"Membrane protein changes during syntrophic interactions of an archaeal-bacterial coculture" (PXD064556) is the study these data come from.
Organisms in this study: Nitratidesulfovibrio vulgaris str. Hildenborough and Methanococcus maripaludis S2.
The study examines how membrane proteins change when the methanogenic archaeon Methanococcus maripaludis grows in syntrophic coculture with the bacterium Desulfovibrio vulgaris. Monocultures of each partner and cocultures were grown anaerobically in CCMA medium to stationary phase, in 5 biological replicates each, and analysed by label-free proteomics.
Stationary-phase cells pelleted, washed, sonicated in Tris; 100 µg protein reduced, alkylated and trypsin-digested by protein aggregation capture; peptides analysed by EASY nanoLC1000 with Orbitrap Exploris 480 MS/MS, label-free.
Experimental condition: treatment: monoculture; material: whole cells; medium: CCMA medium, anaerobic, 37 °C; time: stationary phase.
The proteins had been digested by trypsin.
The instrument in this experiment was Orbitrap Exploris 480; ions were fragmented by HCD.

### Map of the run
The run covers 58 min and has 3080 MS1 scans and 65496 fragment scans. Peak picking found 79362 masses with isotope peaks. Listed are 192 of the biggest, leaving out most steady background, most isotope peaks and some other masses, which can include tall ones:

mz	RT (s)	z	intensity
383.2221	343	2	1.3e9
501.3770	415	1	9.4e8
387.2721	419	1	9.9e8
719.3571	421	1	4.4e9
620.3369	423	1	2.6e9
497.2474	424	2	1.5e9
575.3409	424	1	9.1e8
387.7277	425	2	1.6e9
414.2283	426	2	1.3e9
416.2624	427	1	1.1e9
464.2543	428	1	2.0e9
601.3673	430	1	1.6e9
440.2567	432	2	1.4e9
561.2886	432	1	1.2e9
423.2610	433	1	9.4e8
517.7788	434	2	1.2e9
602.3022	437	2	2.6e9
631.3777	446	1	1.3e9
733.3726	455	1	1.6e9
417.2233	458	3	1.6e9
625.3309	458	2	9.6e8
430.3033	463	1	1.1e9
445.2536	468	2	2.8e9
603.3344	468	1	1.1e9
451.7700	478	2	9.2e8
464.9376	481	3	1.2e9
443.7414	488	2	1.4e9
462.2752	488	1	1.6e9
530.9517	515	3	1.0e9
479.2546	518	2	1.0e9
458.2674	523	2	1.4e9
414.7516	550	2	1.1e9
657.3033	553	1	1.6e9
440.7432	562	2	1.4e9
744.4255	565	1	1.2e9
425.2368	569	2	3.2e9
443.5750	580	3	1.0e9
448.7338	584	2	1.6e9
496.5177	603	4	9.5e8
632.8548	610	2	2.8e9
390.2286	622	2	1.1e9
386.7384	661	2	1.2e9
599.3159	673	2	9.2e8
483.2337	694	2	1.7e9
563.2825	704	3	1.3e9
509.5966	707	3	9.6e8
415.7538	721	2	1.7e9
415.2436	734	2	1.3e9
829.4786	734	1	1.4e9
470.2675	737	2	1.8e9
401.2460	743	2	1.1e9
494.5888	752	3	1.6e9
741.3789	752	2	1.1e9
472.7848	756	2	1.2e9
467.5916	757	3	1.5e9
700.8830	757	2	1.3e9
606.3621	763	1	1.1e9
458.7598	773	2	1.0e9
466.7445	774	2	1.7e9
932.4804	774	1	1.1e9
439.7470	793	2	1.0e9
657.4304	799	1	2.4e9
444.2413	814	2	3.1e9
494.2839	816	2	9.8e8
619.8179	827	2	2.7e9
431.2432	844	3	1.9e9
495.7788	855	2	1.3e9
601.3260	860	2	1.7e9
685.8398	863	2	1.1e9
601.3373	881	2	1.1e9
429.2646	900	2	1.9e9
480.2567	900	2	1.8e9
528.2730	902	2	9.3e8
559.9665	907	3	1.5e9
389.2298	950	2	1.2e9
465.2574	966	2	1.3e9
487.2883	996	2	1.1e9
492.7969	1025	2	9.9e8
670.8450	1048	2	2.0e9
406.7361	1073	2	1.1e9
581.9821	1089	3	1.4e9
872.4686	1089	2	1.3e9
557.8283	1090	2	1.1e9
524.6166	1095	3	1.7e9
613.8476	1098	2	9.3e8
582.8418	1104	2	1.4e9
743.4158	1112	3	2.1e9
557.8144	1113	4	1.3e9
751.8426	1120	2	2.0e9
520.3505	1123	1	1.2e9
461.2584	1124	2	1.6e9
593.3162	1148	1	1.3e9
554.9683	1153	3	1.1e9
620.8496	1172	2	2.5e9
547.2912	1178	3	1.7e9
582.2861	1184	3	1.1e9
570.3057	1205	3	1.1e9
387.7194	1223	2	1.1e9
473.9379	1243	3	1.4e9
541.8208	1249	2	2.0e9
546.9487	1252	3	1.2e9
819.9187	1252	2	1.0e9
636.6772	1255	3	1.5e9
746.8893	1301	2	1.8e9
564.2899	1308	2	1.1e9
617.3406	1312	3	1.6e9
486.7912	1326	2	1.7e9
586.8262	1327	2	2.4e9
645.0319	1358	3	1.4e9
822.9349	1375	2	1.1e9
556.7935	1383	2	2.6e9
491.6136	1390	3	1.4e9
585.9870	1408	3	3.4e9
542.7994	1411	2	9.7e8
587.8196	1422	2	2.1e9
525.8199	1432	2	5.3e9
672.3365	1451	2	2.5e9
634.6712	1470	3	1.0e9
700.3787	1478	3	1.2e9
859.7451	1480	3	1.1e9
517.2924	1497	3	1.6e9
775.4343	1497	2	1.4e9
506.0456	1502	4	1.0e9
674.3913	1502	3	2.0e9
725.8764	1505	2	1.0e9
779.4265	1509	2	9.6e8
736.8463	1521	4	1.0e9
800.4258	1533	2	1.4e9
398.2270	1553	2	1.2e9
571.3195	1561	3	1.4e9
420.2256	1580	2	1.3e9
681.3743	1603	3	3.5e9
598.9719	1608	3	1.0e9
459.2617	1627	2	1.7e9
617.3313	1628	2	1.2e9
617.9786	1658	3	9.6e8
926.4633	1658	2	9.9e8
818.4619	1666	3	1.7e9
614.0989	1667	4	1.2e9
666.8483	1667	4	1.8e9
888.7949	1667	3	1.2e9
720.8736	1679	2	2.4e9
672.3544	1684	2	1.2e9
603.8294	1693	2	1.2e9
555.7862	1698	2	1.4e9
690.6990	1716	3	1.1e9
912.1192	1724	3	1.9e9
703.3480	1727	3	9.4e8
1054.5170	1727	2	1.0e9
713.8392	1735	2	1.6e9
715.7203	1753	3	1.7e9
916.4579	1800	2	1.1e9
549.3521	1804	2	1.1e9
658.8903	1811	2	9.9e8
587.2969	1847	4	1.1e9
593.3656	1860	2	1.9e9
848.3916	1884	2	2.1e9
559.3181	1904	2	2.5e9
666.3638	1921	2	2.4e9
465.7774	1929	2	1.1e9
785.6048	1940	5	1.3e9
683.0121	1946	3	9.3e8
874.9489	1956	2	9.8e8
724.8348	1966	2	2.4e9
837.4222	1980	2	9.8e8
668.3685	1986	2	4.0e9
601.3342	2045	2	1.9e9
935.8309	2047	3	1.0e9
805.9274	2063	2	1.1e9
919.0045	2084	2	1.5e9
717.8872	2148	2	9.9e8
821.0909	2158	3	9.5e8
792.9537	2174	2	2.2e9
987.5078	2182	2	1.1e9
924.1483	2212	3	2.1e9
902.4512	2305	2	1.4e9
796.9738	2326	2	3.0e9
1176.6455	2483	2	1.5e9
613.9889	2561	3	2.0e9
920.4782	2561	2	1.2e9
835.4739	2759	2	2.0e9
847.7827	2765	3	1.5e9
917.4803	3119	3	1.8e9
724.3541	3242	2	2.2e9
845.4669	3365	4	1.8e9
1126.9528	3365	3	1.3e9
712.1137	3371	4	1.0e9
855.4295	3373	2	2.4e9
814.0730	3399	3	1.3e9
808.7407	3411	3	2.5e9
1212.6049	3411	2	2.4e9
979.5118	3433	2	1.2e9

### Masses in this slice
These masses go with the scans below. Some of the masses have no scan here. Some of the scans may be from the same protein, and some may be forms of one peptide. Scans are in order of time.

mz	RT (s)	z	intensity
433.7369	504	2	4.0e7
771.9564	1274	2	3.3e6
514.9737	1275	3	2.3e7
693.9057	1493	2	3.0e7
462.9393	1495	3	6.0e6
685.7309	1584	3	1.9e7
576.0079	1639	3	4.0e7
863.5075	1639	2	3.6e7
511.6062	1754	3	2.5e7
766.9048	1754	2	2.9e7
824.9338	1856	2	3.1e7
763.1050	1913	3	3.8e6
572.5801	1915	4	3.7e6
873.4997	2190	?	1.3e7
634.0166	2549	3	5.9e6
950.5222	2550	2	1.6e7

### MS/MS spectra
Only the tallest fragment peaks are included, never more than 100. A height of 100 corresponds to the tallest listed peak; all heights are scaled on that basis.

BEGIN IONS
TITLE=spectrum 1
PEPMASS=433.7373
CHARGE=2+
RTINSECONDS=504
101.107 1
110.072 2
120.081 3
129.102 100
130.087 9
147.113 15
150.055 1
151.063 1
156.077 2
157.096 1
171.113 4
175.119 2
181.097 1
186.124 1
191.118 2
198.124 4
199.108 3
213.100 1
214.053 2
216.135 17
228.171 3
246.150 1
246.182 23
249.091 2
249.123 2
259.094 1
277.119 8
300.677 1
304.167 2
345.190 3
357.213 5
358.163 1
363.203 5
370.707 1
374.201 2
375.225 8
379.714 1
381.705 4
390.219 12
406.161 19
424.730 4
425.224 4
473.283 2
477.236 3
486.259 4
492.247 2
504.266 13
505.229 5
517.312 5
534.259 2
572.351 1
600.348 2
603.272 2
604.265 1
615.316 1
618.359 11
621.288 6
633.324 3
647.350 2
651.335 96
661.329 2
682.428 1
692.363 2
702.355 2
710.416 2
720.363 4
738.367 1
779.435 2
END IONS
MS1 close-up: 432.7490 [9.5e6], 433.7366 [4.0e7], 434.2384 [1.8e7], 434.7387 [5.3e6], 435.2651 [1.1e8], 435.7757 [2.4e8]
Fragment ions:
147.113: y1 +K
246.182: y2 +V
375.225: y3 +E
504.266: y4 +E
651.335: y5 +F
779.435: y6 +K
390.219: y6^2
216.135: b2 +SK
363.203: b3 +F
492.247: b4 +E
621.288: b5 +E
720.363: b6 +V
129.102: y1-H2O
130.087: y1-NH3
228.171: y2-H2O
357.213: y3-H2O
486.259: y4-H2O
633.324: y5-H2O
381.705: y6-NH3^2
198.124: b2-H2O
199.108: b2-NH3
345.190: b3-H2O
603.272: b5-H2O
604.265: b5-NH3
702.355: b6-H2O
692.363: a6
424.730: p-H2O^2
425.224: p-NH3^2
249.123: FE-CO internal
259.094: EE internal
277.119: FE internal
358.163: EEV internal
406.161: FEE internal
505.229: FEEV internal
534.259: KFEE internal
101.107: imm(K)
120.081: imm(F)
Putative peptide: SKFEEVK (near certain, 99%)

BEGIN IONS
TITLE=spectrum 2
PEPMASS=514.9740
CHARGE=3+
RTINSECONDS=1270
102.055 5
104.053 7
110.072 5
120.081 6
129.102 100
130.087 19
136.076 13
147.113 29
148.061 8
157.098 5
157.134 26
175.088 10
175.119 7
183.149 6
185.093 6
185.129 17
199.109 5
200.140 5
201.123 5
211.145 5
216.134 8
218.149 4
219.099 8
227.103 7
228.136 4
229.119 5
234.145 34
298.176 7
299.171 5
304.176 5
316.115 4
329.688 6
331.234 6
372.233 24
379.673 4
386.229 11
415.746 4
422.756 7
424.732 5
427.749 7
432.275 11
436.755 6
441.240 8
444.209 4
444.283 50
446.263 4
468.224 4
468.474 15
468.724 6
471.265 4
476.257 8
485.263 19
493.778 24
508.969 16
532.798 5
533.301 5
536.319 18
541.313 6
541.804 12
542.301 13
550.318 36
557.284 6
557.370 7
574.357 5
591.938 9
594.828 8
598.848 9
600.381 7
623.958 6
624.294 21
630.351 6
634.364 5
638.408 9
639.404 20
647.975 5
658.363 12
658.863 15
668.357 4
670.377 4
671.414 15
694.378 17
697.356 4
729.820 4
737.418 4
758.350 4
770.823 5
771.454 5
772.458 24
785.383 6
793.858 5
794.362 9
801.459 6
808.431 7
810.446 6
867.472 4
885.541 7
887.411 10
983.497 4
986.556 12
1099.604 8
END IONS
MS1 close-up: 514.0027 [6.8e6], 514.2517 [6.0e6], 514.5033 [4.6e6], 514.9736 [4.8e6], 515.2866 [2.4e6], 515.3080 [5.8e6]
Fragment ions:
147.113: y1 +K
234.145: y2 +S
444.283: y4 +PI
557.370: y5 +I
671.414: y6 +N
772.458: y7 +T
885.541: y8 +L
304.176: b2 +RF
432.275: b3 +K
658.363: b5 +PE
329.688: b5^2
771.454: b6 +L
386.229: b6^2
436.755: b7^2 +T
986.556: b8 +N
493.778: b8^2
550.318: b9^2 +I
598.848: b10^2 +P
129.102: y1-H2O
130.087: y1-NH3
216.134: y2-H2O
427.749: b7-H2O^2
485.263: b8-NH3^2
541.313: b9-H2O^2
541.804: b9-NH3^2
508.969: p-H2O^3
298.176: PIS internal
102.055: imm(E)
120.081: imm(F)
542.301: b9-NH3^2+i
Putative peptide: RFKPELTNIPISK (near certain, 99%)
Probable second peptide in the scan: IAPSVKDDDMDEYKDLAK, charge 4, m/z 514.00; its peaks: b2 185.129, y2 218.149, y3 331.234, y4 446.263, y5 574.357, y6 737.418

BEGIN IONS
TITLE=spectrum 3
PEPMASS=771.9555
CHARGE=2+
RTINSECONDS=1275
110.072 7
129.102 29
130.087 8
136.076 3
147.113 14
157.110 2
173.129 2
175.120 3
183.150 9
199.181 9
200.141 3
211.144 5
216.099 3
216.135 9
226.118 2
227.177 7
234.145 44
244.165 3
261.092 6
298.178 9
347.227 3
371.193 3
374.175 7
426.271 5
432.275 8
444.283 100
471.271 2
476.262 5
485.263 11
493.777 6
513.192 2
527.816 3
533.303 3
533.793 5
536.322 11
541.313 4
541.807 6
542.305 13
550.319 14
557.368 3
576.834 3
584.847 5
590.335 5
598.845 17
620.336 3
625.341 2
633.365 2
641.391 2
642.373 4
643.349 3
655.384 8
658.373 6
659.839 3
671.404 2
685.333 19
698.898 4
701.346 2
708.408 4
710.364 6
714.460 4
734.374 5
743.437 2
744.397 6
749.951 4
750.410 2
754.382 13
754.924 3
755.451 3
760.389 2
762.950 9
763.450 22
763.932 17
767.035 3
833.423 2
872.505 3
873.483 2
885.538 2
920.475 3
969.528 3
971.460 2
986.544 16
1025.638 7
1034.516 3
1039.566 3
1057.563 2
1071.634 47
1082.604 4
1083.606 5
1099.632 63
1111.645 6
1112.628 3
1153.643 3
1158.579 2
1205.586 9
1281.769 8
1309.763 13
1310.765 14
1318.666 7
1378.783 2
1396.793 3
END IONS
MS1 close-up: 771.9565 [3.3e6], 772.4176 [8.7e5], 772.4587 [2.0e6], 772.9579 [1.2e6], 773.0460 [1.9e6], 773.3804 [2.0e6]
The same neutral mass as scan 2, at another charge and at about the same time. The peaks in common include that scan's b9^2, b10^2, y1, y2, y4, y5, y6 and y8.
Fragment ions:
147.113: y1 +K
234.145: y2 +S
347.227: y3 +I
444.283: y4 +P
557.368: y5 +I
671.404: y6 +N
885.538: y8 +LT
1111.645: y10 +PE
432.275: b3 +RFK
658.373: b5 +PE
872.505: b7 +LT
986.544: b8 +N
493.777: b8^2
1099.632: b9 +I
550.319: b9^2
598.845: b10^2 +P
1309.763: b11 +I
655.384: b11^2
1396.793: b12 +S
698.898: b12^2
129.102: y1-H2O
130.087: y1-NH3
216.135: y2-H2O
426.271: y4-H2O
969.528: b8-NH3
485.263: b8-NH3^2
1082.604: b9-NH3
541.313: b9-H2O^2
541.807: b9-NH3^2
590.335: b10-NH3^2
1378.783: b12-H2O
1071.634: a9
1281.769: a11
762.950: p-H2O^2
763.450: p-NH3^2
183.150: IP-CO internal
211.144: IP internal
216.099: TN internal
298.178: PIS internal
1083.606: b9-NH3+i
1310.765: b11+i
Putative peptide: RFKPELTNIPISK (near certain, 99%)

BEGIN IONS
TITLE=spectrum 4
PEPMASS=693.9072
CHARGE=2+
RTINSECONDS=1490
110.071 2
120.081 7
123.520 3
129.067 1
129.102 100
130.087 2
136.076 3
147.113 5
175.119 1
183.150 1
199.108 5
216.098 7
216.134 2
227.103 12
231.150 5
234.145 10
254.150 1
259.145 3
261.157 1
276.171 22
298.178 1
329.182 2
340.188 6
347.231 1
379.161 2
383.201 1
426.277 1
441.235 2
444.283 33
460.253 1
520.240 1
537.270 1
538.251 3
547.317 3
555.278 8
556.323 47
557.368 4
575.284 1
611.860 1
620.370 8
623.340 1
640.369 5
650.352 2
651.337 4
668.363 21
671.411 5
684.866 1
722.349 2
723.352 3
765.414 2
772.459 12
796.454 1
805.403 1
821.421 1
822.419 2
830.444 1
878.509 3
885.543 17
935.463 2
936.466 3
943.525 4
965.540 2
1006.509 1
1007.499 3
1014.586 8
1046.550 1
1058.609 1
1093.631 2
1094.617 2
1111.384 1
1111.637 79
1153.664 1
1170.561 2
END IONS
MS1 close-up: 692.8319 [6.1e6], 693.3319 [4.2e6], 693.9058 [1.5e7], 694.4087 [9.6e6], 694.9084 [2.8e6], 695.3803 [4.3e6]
Against scan 3, this peptide measures about 156.10 Da lighter. Recurring here: that scan's y1, y2, y3, y4, y5, y6, y8 and y10. Shifted by that mass: that scan's b3 to 276.171 (b2 here), b8 to 830.444 (b7 here), b9 to 943.525 (b8 here), b11 to 1153.664 (b10 here).
Fragment ions:
147.113: y1 +K
234.145: y2 +S
347.231: y3 +I
444.283: y4 +P
557.368: y5 +I
671.411: y6 +N
772.459: y7 +T
885.543: y8 +L
1014.586: y9 +E
1111.637: y10 +P
556.323: y10^2
620.370: y11^2 +K
276.171: b2 +FK
830.444: b7
943.525: b8 +I
1153.664: b10 +PI
129.102: y1-H2O
130.087: y1-NH3
216.134: y2-H2O
426.277: y4-H2O
1093.631: y10-H2O
1094.617: y10-NH3
547.317: y10-H2O^2
611.860: y11-NH3^2
259.145: b2-NH3
199.108: PE-CO internal
216.098: TN internal
227.103: PE internal
298.178: PIS internal
329.182: LTN internal
340.188: PEL internal
441.235: PELT internal
555.278: PELTN internal
668.363: PELTNI internal
120.081: imm(F)
Putative peptide: FKPELTNIPISK (near certain, 99%)

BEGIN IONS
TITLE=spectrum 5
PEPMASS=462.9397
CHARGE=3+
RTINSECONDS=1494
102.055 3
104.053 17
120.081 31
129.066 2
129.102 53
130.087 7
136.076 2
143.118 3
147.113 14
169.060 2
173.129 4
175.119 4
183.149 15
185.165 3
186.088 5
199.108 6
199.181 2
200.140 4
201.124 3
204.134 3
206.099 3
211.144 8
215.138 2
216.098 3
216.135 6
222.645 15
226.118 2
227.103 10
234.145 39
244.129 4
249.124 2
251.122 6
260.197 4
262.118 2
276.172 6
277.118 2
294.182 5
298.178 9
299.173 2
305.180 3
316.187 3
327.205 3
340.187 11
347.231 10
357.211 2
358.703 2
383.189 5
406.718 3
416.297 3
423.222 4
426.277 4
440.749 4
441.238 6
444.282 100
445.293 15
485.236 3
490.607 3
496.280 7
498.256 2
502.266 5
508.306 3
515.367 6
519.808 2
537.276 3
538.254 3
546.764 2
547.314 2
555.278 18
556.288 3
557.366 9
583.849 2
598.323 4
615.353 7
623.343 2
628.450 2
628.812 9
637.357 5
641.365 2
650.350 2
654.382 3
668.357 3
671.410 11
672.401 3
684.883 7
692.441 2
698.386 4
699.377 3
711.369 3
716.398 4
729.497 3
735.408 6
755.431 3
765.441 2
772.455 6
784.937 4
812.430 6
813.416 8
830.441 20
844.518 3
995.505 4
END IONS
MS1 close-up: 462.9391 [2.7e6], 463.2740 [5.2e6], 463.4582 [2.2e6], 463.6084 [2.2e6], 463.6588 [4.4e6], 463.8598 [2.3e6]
Same neutral mass as scan 4, at another charge and at about the same time. Shared peaks include scan 4's b7, y1, y2, y3, y4, y5, y6 and y7.
Fragment ions:
147.113: y1 +K
234.145: y2 +S
347.231: y3 +I
444.282: y4 +P
222.645: y4^2
557.366: y5 +I
671.410: y6 +N
772.455: y7 +T
276.172: b2 +FK
502.266: b4 +PE
615.353: b5 +L
716.398: b6 +T
358.703: b6^2
830.441: b7 +N
129.102: y1-H2O
130.087: y1-NH3
216.135: y2-H2O
654.382: y6-NH3
327.205: y6-H2O^2
755.431: y7-NH3
547.314: y10-H2O^2
485.236: b4-NH3
598.323: b5-NH3
299.173: b5-H2O^2
698.386: b6-H2O
699.377: b6-NH3
812.430: b7-H2O
813.416: b7-NH3
406.718: b7-H2O^2
173.129: IS-CO internal
183.149: IP-CO internal
199.108: PE-CO internal
201.124: IS internal
211.144: IP internal
215.138: LT internal
216.098: TN internal
227.103: PE internal
298.178: PIS internal
340.187: PEL internal
441.238: PELT internal
555.278: PELTN internal
102.055: imm(E)
120.081: imm(F)
Putative peptide: FKPELTNIPISK (near certain, 99%)

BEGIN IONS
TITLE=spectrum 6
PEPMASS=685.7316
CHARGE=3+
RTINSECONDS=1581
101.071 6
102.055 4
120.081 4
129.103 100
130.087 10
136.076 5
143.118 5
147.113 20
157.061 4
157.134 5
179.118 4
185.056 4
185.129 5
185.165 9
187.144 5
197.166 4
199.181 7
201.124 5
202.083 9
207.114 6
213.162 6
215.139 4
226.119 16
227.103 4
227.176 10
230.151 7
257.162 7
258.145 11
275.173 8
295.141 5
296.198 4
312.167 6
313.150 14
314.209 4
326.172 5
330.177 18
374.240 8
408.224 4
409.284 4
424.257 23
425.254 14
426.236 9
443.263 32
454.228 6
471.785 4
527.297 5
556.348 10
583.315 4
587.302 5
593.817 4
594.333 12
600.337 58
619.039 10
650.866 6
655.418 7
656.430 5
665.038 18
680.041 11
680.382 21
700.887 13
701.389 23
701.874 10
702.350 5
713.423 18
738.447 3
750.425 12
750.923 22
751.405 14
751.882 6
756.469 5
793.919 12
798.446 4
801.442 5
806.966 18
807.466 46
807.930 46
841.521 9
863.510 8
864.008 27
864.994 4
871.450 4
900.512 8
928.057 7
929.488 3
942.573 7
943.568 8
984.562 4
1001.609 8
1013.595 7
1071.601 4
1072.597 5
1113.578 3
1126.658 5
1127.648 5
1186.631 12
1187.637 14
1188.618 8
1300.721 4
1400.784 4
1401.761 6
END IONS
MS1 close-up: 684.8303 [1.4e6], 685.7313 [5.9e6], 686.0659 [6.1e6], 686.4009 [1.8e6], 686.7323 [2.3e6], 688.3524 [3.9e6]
Fragment ions:
147.113: y1 +K
275.173: y2 +Q
374.240: y3 +V
600.337: y5 +PE
713.423: y6 +I
841.521: y7 +K
942.573: y8 +T
471.785: y8^2
1071.601: y9 +E
1186.631: y10 +D
593.817: y10^2
1400.784: y12 +TI
700.887: y12^2
750.425: y13^2 +V
806.966: y14^2 +I
863.510: y15^2 +I
202.083: b2 +SN
330.177: b3 +K
443.263: b4 +I
556.348: b5 +I
655.418: b6 +V
756.469: b7 +T
984.562: b9 +ID
129.103: y1-H2O
130.087: y1-NH3
257.162: y2-H2O
258.145: y2-NH3
583.315: y5-NH3
527.297: y9-H2O^2
798.446: y14-NH3^2
185.056: b2-NH3
312.167: b3-H2O
313.150: b3-NH3
425.254: b4-H2O
426.236: b4-NH3
738.447: b7-H2O
680.041: p-NH3^3
296.198: IVT-H2O internal
314.209: IVT internal
326.172: PEV internal
454.228: PEVQ internal
101.071: imm(Q)
102.055: imm(E)
680.382: p-NH3^3+i
750.923: y13^2+i
943.568: y8+i
1072.597: y9+i
1187.637: y10+i
Putative peptide: SNKIIVTIDETKIPEVQK (near certain, 99%)

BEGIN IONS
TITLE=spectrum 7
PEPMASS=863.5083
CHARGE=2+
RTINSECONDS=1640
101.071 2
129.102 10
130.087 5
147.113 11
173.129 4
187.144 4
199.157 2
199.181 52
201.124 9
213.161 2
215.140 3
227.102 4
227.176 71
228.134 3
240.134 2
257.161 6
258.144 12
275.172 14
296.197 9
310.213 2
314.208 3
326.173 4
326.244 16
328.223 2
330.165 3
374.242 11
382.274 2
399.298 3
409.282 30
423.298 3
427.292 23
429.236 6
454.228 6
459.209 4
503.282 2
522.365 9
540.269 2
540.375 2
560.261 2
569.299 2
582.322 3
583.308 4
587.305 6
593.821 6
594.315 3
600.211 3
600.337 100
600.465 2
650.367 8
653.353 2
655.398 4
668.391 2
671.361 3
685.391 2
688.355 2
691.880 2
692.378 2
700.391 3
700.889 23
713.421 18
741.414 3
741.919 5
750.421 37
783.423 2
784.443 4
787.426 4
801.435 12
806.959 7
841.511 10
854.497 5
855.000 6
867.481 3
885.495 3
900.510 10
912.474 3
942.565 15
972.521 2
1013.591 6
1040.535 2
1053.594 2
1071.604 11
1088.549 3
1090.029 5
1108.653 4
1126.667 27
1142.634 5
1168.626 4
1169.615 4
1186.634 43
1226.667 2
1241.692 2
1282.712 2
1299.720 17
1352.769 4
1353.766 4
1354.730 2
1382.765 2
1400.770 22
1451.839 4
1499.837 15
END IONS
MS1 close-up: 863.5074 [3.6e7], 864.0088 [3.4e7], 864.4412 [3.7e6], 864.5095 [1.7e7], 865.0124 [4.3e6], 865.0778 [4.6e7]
Compared with scan 6, the neutral mass is about 329.17 Da lighter. Recurring here: scan 6's y8, y9, y10, y10^2, y12, y12^2, y13^2 and y14^2. Shifted by that mass: that scan's b5 to 227.176 (b2 here), b6 to 326.244 (b3 here), b7 to 427.292 (b4 here), b9 to 655.398 (b6 here).
Fragment ions:
147.113: y1 +K
275.172: y2 +Q
374.242: y3 +V
503.282: y4 +E
600.337: y5 +P
713.421: y6 +I
841.511: y7 +K
942.565: y8 +T
1071.604: y9 +E
1186.634: y10 +D
593.821: y10^2
1299.720: y11 +I
650.367: y11^2
1400.770: y12 +T
700.889: y12^2
1499.837: y13 +V
750.421: y13^2
806.959: y14^2 +I
227.176: b2 +II
326.244: b3 +V
427.292: b4 +T
540.375: b5 +I
655.398: b6 +D
784.443: b7 +E
885.495: b8 +T
1013.591: b9 +K
1126.667: b10 +I
1352.769: b12 +PE
1451.839: b13 +V
129.102: y1-H2O
130.087: y1-NH3
257.161: y2-H2O
258.144: y2-NH3
582.322: y5-H2O
583.308: y5-NH3
1053.594: y9-H2O
1168.626: y10-H2O
1169.615: y10-NH3
1382.765: y12-H2O
691.880: y12-H2O^2
692.378: y12-NH3^2
741.414: y13-H2O^2
409.282: b4-H2O
522.365: b5-H2O
867.481: b8-H2O
199.181: a2
399.298: a4
854.497: p-H2O^2
855.000: p-NH3^2
173.129: VT-CO internal
187.144: TI-CO internal
201.124: VT internal
213.161: IV internal
215.140: TI internal
227.102: PE internal
228.134: VQ internal
296.197: IVT-H2O internal
314.208: IVT internal
326.173: PEV internal
330.165: TID internal
429.236: VTID internal
454.228: PEVQ internal
459.209: TIDE internal
101.071: imm(Q)
741.919: y13-H2O^2+i
1353.766: b12+i
Putative peptide: IIVTIDETKIPEVQK (near certain, 99%)

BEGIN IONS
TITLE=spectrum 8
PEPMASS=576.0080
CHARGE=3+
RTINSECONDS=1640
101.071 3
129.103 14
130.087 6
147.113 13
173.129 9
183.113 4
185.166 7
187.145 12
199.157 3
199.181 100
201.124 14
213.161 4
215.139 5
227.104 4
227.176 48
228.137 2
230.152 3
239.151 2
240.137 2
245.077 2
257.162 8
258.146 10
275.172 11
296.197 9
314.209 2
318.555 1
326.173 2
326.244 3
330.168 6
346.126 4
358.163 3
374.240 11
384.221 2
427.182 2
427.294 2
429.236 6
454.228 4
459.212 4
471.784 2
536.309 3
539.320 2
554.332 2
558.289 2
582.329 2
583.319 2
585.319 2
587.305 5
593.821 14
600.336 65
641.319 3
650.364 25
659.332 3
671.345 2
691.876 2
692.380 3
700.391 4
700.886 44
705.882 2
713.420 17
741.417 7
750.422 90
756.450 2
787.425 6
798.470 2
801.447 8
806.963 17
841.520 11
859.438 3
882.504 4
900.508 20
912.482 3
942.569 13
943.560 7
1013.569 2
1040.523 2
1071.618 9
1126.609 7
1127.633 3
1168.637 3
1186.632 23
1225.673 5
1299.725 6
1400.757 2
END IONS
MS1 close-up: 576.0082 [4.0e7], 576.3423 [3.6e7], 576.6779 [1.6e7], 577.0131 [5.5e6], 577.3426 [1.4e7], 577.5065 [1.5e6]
Same neutral mass as scan 7, at another charge and at about the same time. Recurring here: that scan's y10, y10^2, y11, y11^2, y12, y12^2, y13^2 and y14^2.
Fragment ions:
147.113: y1 +K
275.172: y2 +Q
374.240: y3 +V
600.336: y5 +PE
713.420: y6 +I
841.520: y7 +K
942.569: y8 +T
471.784: y8^2
1071.618: y9 +E
536.309: y9^2
1186.632: y10 +D
593.821: y10^2
1299.725: y11 +I
650.364: y11^2
1400.757: y12 +T
700.886: y12^2
750.422: y13^2 +V
806.963: y14^2 +I
227.176: b2 +II
326.244: b3 +V
427.294: b4 +T
129.103: y1-H2O
130.087: y1-NH3
257.162: y2-H2O
258.146: y2-NH3
582.329: y5-H2O
1168.637: y10-H2O
691.876: y12-H2O^2
692.380: y12-NH3^2
741.417: y13-H2O^2
199.181: a2
173.129: VT-CO internal
183.113: VT-H2O internal
185.166: IV-CO internal
187.145: TI-CO internal
201.124: VT internal
213.161: IV internal
215.139: TI internal
227.104: PE internal
230.152: TK internal
245.077: DE internal
296.197: IVT-H2O internal
314.209: IVT internal
326.173: PEV internal
330.168: TID internal
346.126: DET internal
358.163: IDE internal
429.236: VTID internal
454.228: PEVQ internal
459.212: TIDE internal
101.071: imm(Q)
Putative peptide: IIVTIDETKIPEVQK (near certain, 99%)

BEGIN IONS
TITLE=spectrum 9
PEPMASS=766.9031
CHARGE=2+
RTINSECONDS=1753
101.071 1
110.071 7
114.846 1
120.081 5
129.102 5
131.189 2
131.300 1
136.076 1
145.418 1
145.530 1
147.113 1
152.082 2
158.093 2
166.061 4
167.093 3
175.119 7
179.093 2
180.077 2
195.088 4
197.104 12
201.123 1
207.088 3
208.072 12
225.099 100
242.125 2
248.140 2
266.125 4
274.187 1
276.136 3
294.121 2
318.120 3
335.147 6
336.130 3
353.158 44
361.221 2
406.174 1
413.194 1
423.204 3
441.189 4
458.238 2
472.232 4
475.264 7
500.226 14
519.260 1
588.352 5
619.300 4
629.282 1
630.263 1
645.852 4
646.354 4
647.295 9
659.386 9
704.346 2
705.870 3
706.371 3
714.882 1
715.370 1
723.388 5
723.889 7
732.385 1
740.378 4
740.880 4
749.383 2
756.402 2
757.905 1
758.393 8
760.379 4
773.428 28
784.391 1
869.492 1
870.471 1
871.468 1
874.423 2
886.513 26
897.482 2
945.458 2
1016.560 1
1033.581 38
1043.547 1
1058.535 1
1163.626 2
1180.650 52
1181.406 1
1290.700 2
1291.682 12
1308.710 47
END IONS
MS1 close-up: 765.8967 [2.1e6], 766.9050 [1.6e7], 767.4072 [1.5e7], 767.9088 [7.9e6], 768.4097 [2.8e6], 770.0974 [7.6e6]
Fragment ions:
175.119: y1 +R
274.187: y2 +V
361.221: y3 +S
475.264: y4 +N
588.352: y5 +I
659.386: y6 +A
773.428: y7 +N
886.513: y8 +I
1033.581: y9 +F
1180.650: y10 +F
1308.710: y11 +Q
723.388: y12^2 +H
225.099: b2 +SH
353.158: b3 +Q
500.226: b4 +F
647.295: b5 +F
760.379: b6 +I
874.423: b7 +N
945.458: b8 +A
1058.535: b9 +I
158.093: y1-NH3
458.238: y4-NH3
756.402: y7-NH3
869.492: y8-NH3
1016.560: y9-NH3
1163.626: y10-NH3
1290.700: y11-H2O
1291.682: y11-NH3
645.852: y11-H2O^2
207.088: b2-H2O
335.147: b3-H2O
336.130: b3-NH3
629.282: b5-H2O
630.263: b5-NH3
197.104: a2
472.232: a4
619.300: a5
732.385: a6
757.905: p-H2O^2
758.393: p-NH3^2
248.140: QF-CO internal
266.125: HQ internal
276.136: QF internal
413.194: HQF internal
423.204: QFF internal
101.071: imm(Q)
110.071: imm(H)
120.081: imm(F)
646.354: y11-H2O^2+i
723.889: y12^2+i
Putative peptide: SHQFFINAINSVR (near certain, 99%)

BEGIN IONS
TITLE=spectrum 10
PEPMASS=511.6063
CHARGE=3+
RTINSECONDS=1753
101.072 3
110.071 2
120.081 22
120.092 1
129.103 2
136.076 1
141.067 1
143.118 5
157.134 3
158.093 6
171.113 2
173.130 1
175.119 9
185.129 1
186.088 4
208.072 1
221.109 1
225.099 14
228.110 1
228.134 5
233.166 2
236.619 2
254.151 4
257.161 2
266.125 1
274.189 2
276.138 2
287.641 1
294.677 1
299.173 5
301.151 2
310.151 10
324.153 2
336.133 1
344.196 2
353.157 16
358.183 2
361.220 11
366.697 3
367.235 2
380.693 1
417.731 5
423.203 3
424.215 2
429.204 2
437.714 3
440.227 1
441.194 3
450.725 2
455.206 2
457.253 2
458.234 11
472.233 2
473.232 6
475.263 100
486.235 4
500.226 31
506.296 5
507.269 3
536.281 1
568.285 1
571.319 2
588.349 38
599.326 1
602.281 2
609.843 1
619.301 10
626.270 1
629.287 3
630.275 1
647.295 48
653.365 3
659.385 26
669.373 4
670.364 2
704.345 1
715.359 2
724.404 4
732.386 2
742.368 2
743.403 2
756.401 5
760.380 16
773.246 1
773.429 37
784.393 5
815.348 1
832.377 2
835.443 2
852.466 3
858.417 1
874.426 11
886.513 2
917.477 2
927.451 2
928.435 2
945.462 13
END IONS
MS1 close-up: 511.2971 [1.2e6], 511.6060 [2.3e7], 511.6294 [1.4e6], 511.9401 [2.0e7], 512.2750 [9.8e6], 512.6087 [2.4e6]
The same neutral mass as scan 9, at another charge and at about the same time. Shared peaks include scan 9's y1, y2, y3, y4, y5, y6, y7 and y8.
Fragment ions:
175.119: y1 +R
274.189: y2 +V
361.220: y3 +S
475.263: y4 +N
588.349: y5 +I
294.677: y5^2
659.385: y6 +A
773.429: y7 +N
886.513: y8 +I
225.099: b2 +SH
353.157: b3 +Q
500.226: b4 +F
647.295: b5 +F
324.153: b5^2
760.380: b6 +I
380.693: b6^2
874.426: b7 +N
437.714: b7^2
945.462: b8 +A
473.232: b8^2
158.093: y1-NH3
257.161: y2-NH3
344.196: y3-NH3
457.253: y4-H2O
458.234: y4-NH3
571.319: y5-NH3
756.401: y7-NH3
336.133: b3-NH3
629.287: b5-H2O
742.368: b6-H2O
429.204: b7-NH3^2
927.451: b8-H2O
928.435: b8-NH3
472.233: a4
619.301: a5
732.386: a6
157.134: AI-CO internal
185.129: AI internal
186.088: NA internal
228.134: IN internal
266.125: HQ internal
299.173: INA internal
301.151: NSV internal
423.203: QFF internal
101.072: imm(Q)
110.071: imm(H)
120.081: imm(F)
Putative peptide: SHQFFINAINSVR (near certain, 99%)

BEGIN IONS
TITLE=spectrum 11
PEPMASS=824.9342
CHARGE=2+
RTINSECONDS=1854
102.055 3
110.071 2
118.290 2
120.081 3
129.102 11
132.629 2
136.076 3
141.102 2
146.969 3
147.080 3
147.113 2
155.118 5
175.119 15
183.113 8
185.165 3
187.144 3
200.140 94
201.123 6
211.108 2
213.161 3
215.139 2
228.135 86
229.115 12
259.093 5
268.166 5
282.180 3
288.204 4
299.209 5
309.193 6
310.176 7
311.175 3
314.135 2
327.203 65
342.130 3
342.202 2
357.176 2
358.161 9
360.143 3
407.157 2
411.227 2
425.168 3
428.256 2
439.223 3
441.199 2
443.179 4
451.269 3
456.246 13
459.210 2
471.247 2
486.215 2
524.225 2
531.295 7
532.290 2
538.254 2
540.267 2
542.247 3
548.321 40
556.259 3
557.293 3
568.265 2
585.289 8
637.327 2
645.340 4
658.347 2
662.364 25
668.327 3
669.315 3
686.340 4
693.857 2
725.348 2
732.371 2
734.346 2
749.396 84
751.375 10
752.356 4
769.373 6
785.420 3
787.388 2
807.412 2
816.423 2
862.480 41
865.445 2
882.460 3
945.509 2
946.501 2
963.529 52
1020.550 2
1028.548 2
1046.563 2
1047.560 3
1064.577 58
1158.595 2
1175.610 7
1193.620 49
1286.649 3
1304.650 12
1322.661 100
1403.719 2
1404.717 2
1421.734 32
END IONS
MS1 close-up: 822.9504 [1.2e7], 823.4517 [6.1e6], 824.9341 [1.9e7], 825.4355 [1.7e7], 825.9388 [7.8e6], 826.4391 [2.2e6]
Fragment ions:
175.119: y1 +R
288.204: y2 +L
451.269: y3 +Y
548.321: y4 +P
662.364: y5 +N
749.396: y6 +S
862.480: y7 +I
963.529: y8 +T
1064.577: y9 +T
1193.620: y10 +E
1322.661: y11 +E
1421.734: y12 +V
228.135: b2 +NL
327.203: b3 +V
456.246: b4 +E
585.289: b5 +E
686.340: b6 +T
787.388: b7 +T
531.295: y4-NH3
645.340: y5-NH3
732.371: y6-NH3
945.509: y8-H2O
946.501: y8-NH3
1046.563: y9-H2O
1047.560: y9-NH3
1175.610: y10-H2O
1304.650: y11-H2O
1403.719: y12-H2O
211.108: b2-NH3
309.193: b3-H2O
310.176: b3-NH3
439.223: b4-NH3
568.265: b5-NH3
668.327: b6-H2O
669.315: b6-NH3
769.373: b7-H2O
882.460: b8-H2O
200.140: a2
299.209: a3
557.293: a5
658.347: a6
816.423: p-NH3^2
183.113: IS-H2O internal
185.165: LV-CO internal
187.144: TI-CO internal
201.123: IS internal
213.161: LV internal
215.139: TI internal
259.093: EE internal
342.130: EET-H2O internal
342.202: LVE internal
358.161: VEE internal
360.143: EET internal
459.210: VEET internal
471.247: LVEE internal
102.055: imm(E)
136.076: imm(Y)
1404.717: y12-H2O+i
Putative peptide: NLVEETTISNPYLR (near certain, 99%)

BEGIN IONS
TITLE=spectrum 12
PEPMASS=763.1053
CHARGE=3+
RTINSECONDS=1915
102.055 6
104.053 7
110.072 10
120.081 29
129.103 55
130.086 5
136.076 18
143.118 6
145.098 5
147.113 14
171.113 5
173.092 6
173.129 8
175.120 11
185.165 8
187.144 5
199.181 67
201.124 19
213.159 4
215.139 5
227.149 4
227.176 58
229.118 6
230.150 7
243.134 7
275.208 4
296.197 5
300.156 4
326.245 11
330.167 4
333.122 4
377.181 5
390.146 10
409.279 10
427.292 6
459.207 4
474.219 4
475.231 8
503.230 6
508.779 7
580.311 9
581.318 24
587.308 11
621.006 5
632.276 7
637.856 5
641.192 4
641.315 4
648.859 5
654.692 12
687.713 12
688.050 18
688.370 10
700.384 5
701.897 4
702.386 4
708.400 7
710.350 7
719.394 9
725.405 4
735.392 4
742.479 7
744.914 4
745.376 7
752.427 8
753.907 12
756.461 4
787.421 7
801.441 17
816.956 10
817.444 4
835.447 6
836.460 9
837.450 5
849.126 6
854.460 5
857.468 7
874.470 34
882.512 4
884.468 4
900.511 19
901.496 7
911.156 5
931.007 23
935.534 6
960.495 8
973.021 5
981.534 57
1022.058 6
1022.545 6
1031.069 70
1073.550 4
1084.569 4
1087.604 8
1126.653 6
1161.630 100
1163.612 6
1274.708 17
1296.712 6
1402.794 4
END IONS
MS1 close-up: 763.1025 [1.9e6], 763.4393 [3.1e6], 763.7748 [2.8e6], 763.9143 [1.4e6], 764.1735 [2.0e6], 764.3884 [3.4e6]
Against scan 8, this peptide measures about 561.29 Da heavier. Recurring here: scan 8's b2, b3 and b4. Shifted by that mass: that scan's y1 to 708.400 (y5 here), y2 to 836.460 (y6 here), y3 to 935.534 (y7 here), y5 to 1161.630 (y9 here), y6 to 1274.708 (y10 here).
Fragment ions:
175.120: y1 +R
580.311: y4 +YIE
708.400: y5 +K
836.460: y6 +Q
935.534: y7 +V
1161.630: y9 +PE
581.318: y9^2
1274.708: y10 +I
637.856: y10^2
1402.794: y11 +K
701.897: y11^2
752.427: y12^2 +T
816.956: y13^2 +E
874.470: y14^2 +D
931.007: y15^2 +I
981.534: y16^2 +T
654.692: y16^3
1031.069: y17^2 +V
687.713: y17^3
1087.604: y18^2 +I
725.405: y18^3
227.176: b2 +II
326.245: b3 +V
427.292: b4 +T
1126.653: b10
973.021: y16-NH3^2
1022.058: y17-H2O^2
1022.545: y17-NH3^2
409.279: b4-H2O
199.181: a2
173.129: VT-CO internal
185.165: IV-CO internal
187.144: TI-CO internal
201.124: VT internal
213.159: IV internal
215.139: TI internal
229.118: ID internal
230.150: TK internal
243.134: IE internal
330.167: TID internal
459.207: TIDE internal
474.219: DETK internal
102.055: imm(E)
136.076: imm(Y)
688.050: y17^3+i
Putative peptide: IIVTIDETKIPEVQKYIER (near certain, 99%)

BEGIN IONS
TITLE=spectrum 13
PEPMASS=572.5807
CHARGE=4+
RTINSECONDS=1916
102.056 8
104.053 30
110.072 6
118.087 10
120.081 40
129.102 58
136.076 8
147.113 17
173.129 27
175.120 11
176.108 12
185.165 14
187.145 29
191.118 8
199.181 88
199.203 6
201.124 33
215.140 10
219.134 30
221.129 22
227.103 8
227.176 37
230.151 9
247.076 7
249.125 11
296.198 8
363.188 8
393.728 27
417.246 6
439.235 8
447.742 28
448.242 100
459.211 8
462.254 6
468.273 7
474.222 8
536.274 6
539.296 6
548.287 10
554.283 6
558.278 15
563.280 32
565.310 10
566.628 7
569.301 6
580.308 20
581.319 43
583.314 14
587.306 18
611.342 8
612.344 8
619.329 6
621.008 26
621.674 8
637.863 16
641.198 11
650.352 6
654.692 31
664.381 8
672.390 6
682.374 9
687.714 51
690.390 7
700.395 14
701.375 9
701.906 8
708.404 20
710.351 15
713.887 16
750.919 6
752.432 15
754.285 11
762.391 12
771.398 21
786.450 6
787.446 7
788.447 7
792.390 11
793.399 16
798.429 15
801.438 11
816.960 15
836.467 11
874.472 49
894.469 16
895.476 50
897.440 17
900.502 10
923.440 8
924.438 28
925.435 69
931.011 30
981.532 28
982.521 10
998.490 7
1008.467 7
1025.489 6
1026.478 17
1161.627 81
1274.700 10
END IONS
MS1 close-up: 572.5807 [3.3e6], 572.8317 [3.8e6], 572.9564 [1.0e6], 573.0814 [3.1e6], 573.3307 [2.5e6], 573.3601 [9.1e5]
Same neutral mass as scan 12, in a different charge state and at about the same time. Shared peaks include that scan's y11^2, y12^2, y13^2, y14^2, y15^2, y16^2, y16^3 and y17^3.
Fragment ions:
175.120: y1 +R
417.246: y3 +IE
580.308: y4 +Y
708.404: y5 +K
836.467: y6 +Q
468.273: y7^2 +V
1161.627: y9 +PE
581.319: y9^2
1274.700: y10 +I
637.863: y10^2
701.906: y11^2 +K
752.432: y12^2 +T
816.960: y13^2 +E
874.472: y14^2 +D
583.314: y14^3
931.011: y15^2 +I
621.008: y15^3
981.532: y16^2 +T
654.692: y16^3
687.714: y17^3 +V
227.176: b2 +II
563.280: y4-NH3
690.390: y5-H2O
199.181: a2
459.211: TIDE internal
474.222: DETK internal
102.056: imm(E)
136.076: imm(Y)
Putative peptide: IIVTIDETKIPEVQKYIER (near certain, 99%)

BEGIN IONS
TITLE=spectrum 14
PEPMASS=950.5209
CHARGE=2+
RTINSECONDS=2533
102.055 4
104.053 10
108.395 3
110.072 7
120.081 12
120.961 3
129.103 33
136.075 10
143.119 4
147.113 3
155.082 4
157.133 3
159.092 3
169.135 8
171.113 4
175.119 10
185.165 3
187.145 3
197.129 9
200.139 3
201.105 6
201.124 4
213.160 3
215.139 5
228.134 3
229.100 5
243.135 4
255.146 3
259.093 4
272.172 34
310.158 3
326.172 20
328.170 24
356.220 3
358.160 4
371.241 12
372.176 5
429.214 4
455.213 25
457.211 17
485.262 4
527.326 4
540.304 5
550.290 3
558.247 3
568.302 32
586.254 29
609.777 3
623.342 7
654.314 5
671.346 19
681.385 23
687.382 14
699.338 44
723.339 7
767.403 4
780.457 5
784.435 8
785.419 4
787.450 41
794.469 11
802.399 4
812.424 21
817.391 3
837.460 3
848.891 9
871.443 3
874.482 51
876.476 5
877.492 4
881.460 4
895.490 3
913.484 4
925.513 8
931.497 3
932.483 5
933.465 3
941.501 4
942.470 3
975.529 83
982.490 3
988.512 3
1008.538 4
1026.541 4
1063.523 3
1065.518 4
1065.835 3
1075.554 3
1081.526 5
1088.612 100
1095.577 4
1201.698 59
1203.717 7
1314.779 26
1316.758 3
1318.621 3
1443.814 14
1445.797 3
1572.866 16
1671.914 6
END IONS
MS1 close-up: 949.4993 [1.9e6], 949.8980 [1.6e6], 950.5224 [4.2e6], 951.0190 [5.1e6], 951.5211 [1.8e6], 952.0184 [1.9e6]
Fragment ions:
175.119: y1 +R
272.172: y2 +P
371.241: y3 +V
527.326: y5 +GV
787.450: y7 +PY
874.482: y8 +S
975.529: y9 +T
1088.612: y10 +L
1201.698: y11 +I
1314.779: y12 +L
1443.814: y13 +E
1572.866: y14 +E
229.100: b2 +MP
328.170: b3 +V
457.211: b4 +E
586.254: b5 +E
699.338: b6 +L
812.424: b7 +I
925.513: b8 +L
255.146: y2-NH3
876.476: y16-NH3^2
310.158: b3-H2O
1008.538: b9-H2O
1095.577: b10-H2O
201.105: a2
429.214: a4
671.346: a6
169.135: PV-CO internal
187.145: LT-CO internal
197.129: PV internal
215.139: LT internal
243.135: EL internal
259.093: EE internal
326.172: PVE internal
356.220: ELI internal
358.160: VEE internal
372.176: EEL internal
455.213: PVEE internal
485.262: EELI internal
568.302: PVEEL internal
681.385: PVEELI internal
102.055: imm(E)
104.053: imm(M)
136.075: imm(Y)
Putative peptide: MPVEELILTSPYGVVPR (near certain, 99%)

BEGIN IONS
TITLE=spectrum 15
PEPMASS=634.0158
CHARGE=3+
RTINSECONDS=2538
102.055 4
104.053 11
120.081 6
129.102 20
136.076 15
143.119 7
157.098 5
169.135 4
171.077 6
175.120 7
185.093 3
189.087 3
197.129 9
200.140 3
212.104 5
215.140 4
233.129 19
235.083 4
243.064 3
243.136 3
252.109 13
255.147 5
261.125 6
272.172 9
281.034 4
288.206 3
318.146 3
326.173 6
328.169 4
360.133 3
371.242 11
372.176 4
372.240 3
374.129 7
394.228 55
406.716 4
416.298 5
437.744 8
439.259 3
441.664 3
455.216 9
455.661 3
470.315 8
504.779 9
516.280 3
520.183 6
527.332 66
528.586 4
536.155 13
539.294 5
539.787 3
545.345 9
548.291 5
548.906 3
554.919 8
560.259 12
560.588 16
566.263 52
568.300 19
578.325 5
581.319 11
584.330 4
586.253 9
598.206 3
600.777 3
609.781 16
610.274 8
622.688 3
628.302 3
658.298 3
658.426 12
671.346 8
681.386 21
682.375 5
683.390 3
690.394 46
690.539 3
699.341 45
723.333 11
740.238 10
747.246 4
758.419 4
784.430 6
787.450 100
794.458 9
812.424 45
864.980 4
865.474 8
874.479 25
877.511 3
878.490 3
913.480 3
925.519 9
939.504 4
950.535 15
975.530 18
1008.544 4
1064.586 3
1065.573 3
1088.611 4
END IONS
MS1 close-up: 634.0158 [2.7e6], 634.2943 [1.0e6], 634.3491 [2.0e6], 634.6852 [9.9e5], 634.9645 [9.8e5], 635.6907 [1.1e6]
The same neutral mass as scan 14, at another charge and at about the same time. Shared peaks include scan 14's y1, y2, y3, y5, y7, y8, y9 and y10.
Fragment ions:
175.120: y1 +R
272.172: y2 +P
371.242: y3 +V
470.315: y4 +V
527.332: y5 +G
690.394: y6 +Y
787.450: y7 +P
394.228: y7^2
874.479: y8 +S
437.744: y8^2
975.530: y9 +T
1088.611: y10 +L
328.169: b3 +MPV
586.253: b5 +EE
699.341: b6 +L
812.424: b7 +I
925.519: b8 +L
255.147: y2-NH3
1008.544: b9-H2O
671.346: a6
784.430: a7
129.102: GV-CO internal
157.098: GV internal
169.135: PV-CO internal
171.077: TS-H2O internal
185.093: SP internal
189.087: TS internal
197.129: PV internal
215.140: LT internal
233.129: PY-CO internal
243.136: EL internal
261.125: PY internal
318.146: PYG internal
326.173: PVE internal
372.176: EEL internal
455.216: PVEE internal
516.280: PYGVV internal
568.300: PVEEL internal
681.386: PVEELI internal
102.055: imm(E)
104.053: imm(M)
136.076: imm(Y)
Putative peptide: MPVEELILTSPYGVVPR (near certain, 99%)

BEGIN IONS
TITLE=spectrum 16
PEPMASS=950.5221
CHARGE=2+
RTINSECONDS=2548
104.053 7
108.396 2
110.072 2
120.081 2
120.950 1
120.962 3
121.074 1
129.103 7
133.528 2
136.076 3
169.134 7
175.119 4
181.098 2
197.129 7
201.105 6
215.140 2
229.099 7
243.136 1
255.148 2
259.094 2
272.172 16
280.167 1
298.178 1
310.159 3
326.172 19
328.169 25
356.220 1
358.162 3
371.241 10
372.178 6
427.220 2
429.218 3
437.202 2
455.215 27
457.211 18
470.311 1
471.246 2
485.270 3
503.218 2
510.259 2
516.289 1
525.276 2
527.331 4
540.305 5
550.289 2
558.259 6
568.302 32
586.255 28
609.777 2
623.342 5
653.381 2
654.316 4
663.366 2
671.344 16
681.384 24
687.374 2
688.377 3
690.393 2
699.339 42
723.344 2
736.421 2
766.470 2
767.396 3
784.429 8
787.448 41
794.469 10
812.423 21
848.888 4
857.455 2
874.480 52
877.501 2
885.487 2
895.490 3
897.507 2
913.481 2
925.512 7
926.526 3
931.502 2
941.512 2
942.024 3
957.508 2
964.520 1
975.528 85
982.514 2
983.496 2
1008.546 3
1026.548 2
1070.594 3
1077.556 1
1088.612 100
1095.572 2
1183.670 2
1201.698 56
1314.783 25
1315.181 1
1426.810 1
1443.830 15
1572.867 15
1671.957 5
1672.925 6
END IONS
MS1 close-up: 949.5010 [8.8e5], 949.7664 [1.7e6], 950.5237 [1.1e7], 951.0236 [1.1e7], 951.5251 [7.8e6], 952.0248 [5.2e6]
The same precursor as scan 14 and at about the same time. Recurring here: that scan's y7, y8, y9, y10, y11, y12, y13 and y14.
Fragment ions:
175.119: y1 +R
272.172: y2 +P
371.241: y3 +V
470.311: y4 +V
527.331: y5 +G
690.393: y6 +Y
787.448: y7 +P
874.480: y8 +S
975.528: y9 +T
1088.612: y10 +L
1201.698: y11 +I
1314.783: y12 +L
1443.830: y13 +E
1572.867: y14 +E
229.099: b2 +MP
328.169: b3 +V
457.211: b4 +E
586.255: b5 +E
699.339: b6 +L
812.423: b7 +I
925.512: b8 +L
1026.548: b9 +T
255.148: y2-NH3
857.455: y8-NH3
957.508: y9-H2O
1070.594: y10-H2O
310.159: b3-H2O
1008.546: b9-H2O
1095.572: b10-H2O
201.105: a2
429.218: a4
558.259: a5
671.344: a6
784.429: a7
897.507: a8
941.512: p-H2O^2
169.134: PV-CO internal
197.129: PV internal
215.140: LT internal
243.136: EL internal
259.094: EE internal
326.172: PVE internal
356.220: ELI internal
358.162: VEE internal
372.178: EEL internal
455.215: PVEE internal
471.246: VEEL internal
568.302: PVEEL internal
681.384: PVEELI internal
104.053: imm(M)
136.076: imm(Y)
Putative peptide: MPVEELILTSPYGVVPR (near certain, 99%)

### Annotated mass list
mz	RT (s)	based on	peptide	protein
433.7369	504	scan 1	SKFEEVK	ATP/GTP-binding site motif A (P-loop):PUA domain:Queuine/other tRNA-ribosyltransferase:Uncharacterized domain 2 (Q6LWV9)
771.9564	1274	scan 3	RFKPELTNIPISK	ATP/GTP-binding site motif A (P-loop):PUA domain:Queuine/other tRNA-ribosyltransferase:Uncharacterized domain 2 (Q6LWV9)
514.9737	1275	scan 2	RFKPELTNIPISK	ATP/GTP-binding site motif A (P-loop):PUA domain:Queuine/other tRNA-ribosyltransferase:Uncharacterized domain 2 (Q6LWV9)
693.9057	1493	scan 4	FKPELTNIPISK	ATP/GTP-binding site motif A (P-loop):PUA domain:Queuine/other tRNA-ribosyltransferase:Uncharacterized domain 2 (Q6LWV9)
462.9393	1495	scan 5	FKPELTNIPISK	ATP/GTP-binding site motif A (P-loop):PUA domain:Queuine/other tRNA-ribosyltransferase:Uncharacterized domain 2 (Q6LWV9)
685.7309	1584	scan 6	SNKIIVTIDETKIPEVQK	ATP/GTP-binding site motif A (P-loop):PUA domain:Queuine/other tRNA-ribosyltransferase:Uncharacterized domain 2 (Q6LWV9)
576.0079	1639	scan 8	IIVTIDETKIPEVQK	ATP/GTP-binding site motif A (P-loop):PUA domain:Queuine/other tRNA-ribosyltransferase:Uncharacterized domain 2 (Q6LWV9)
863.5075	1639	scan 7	IIVTIDETKIPEVQK	ATP/GTP-binding site motif A (P-loop):PUA domain:Queuine/other tRNA-ribosyltransferase:Uncharacterized domain 2 (Q6LWV9)
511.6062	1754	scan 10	SHQFFINAINSVR	ATP/GTP-binding site motif A (P-loop):PUA domain:Queuine/other tRNA-ribosyltransferase:Uncharacterized domain 2 (Q6LWV9)
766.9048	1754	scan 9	SHQFFINAINSVR	ATP/GTP-binding site motif A (P-loop):PUA domain:Queuine/other tRNA-ribosyltransferase:Uncharacterized domain 2 (Q6LWV9)
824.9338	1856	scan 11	NLVEETTISNPYLR	ATP/GTP-binding site motif A (P-loop):PUA domain:Queuine/other tRNA-ribosyltransferase:Uncharacterized domain 2 (Q6LWV9)
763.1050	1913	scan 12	IIVTIDETKIPEVQKYIER	ATP/GTP-binding site motif A (P-loop):PUA domain:Queuine/other tRNA-ribosyltransferase:Uncharacterized domain 2 (Q6LWV9)
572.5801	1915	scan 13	IIVTIDETKIPEVQKYIER	ATP/GTP-binding site motif A (P-loop):PUA domain:Queuine/other tRNA-ribosyltransferase:Uncharacterized domain 2 (Q6LWV9)
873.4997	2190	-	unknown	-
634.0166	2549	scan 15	MPVEELILTSPYGVVPR	ATP/GTP-binding site motif A (P-loop):PUA domain:Queuine/other tRNA-ribosyltransferase:Uncharacterized domain 2 (Q6LWV9)
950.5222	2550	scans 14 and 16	MPVEELILTSPYGVVPR	ATP/GTP-binding site motif A (P-loop):PUA domain:Queuine/other tRNA-ribosyltransferase:Uncharacterized domain 2 (Q6LWV9)

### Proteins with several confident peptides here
- Scans 1, 2, 3, 4, 5, 6, 7, 8, 9, 10, 11, 12, 13, 14, 15 and 16: 9 peptides of ATP/GTP-binding site motif A (P-loop):PUA domain:Queuine/other tRNA-ribosyltransferase:Uncharacterized domain 2 (MMP1595, Q6LWV9). These scans cover residues 200-213, 218-252, 279-308 and 345-351 of its 538 residues.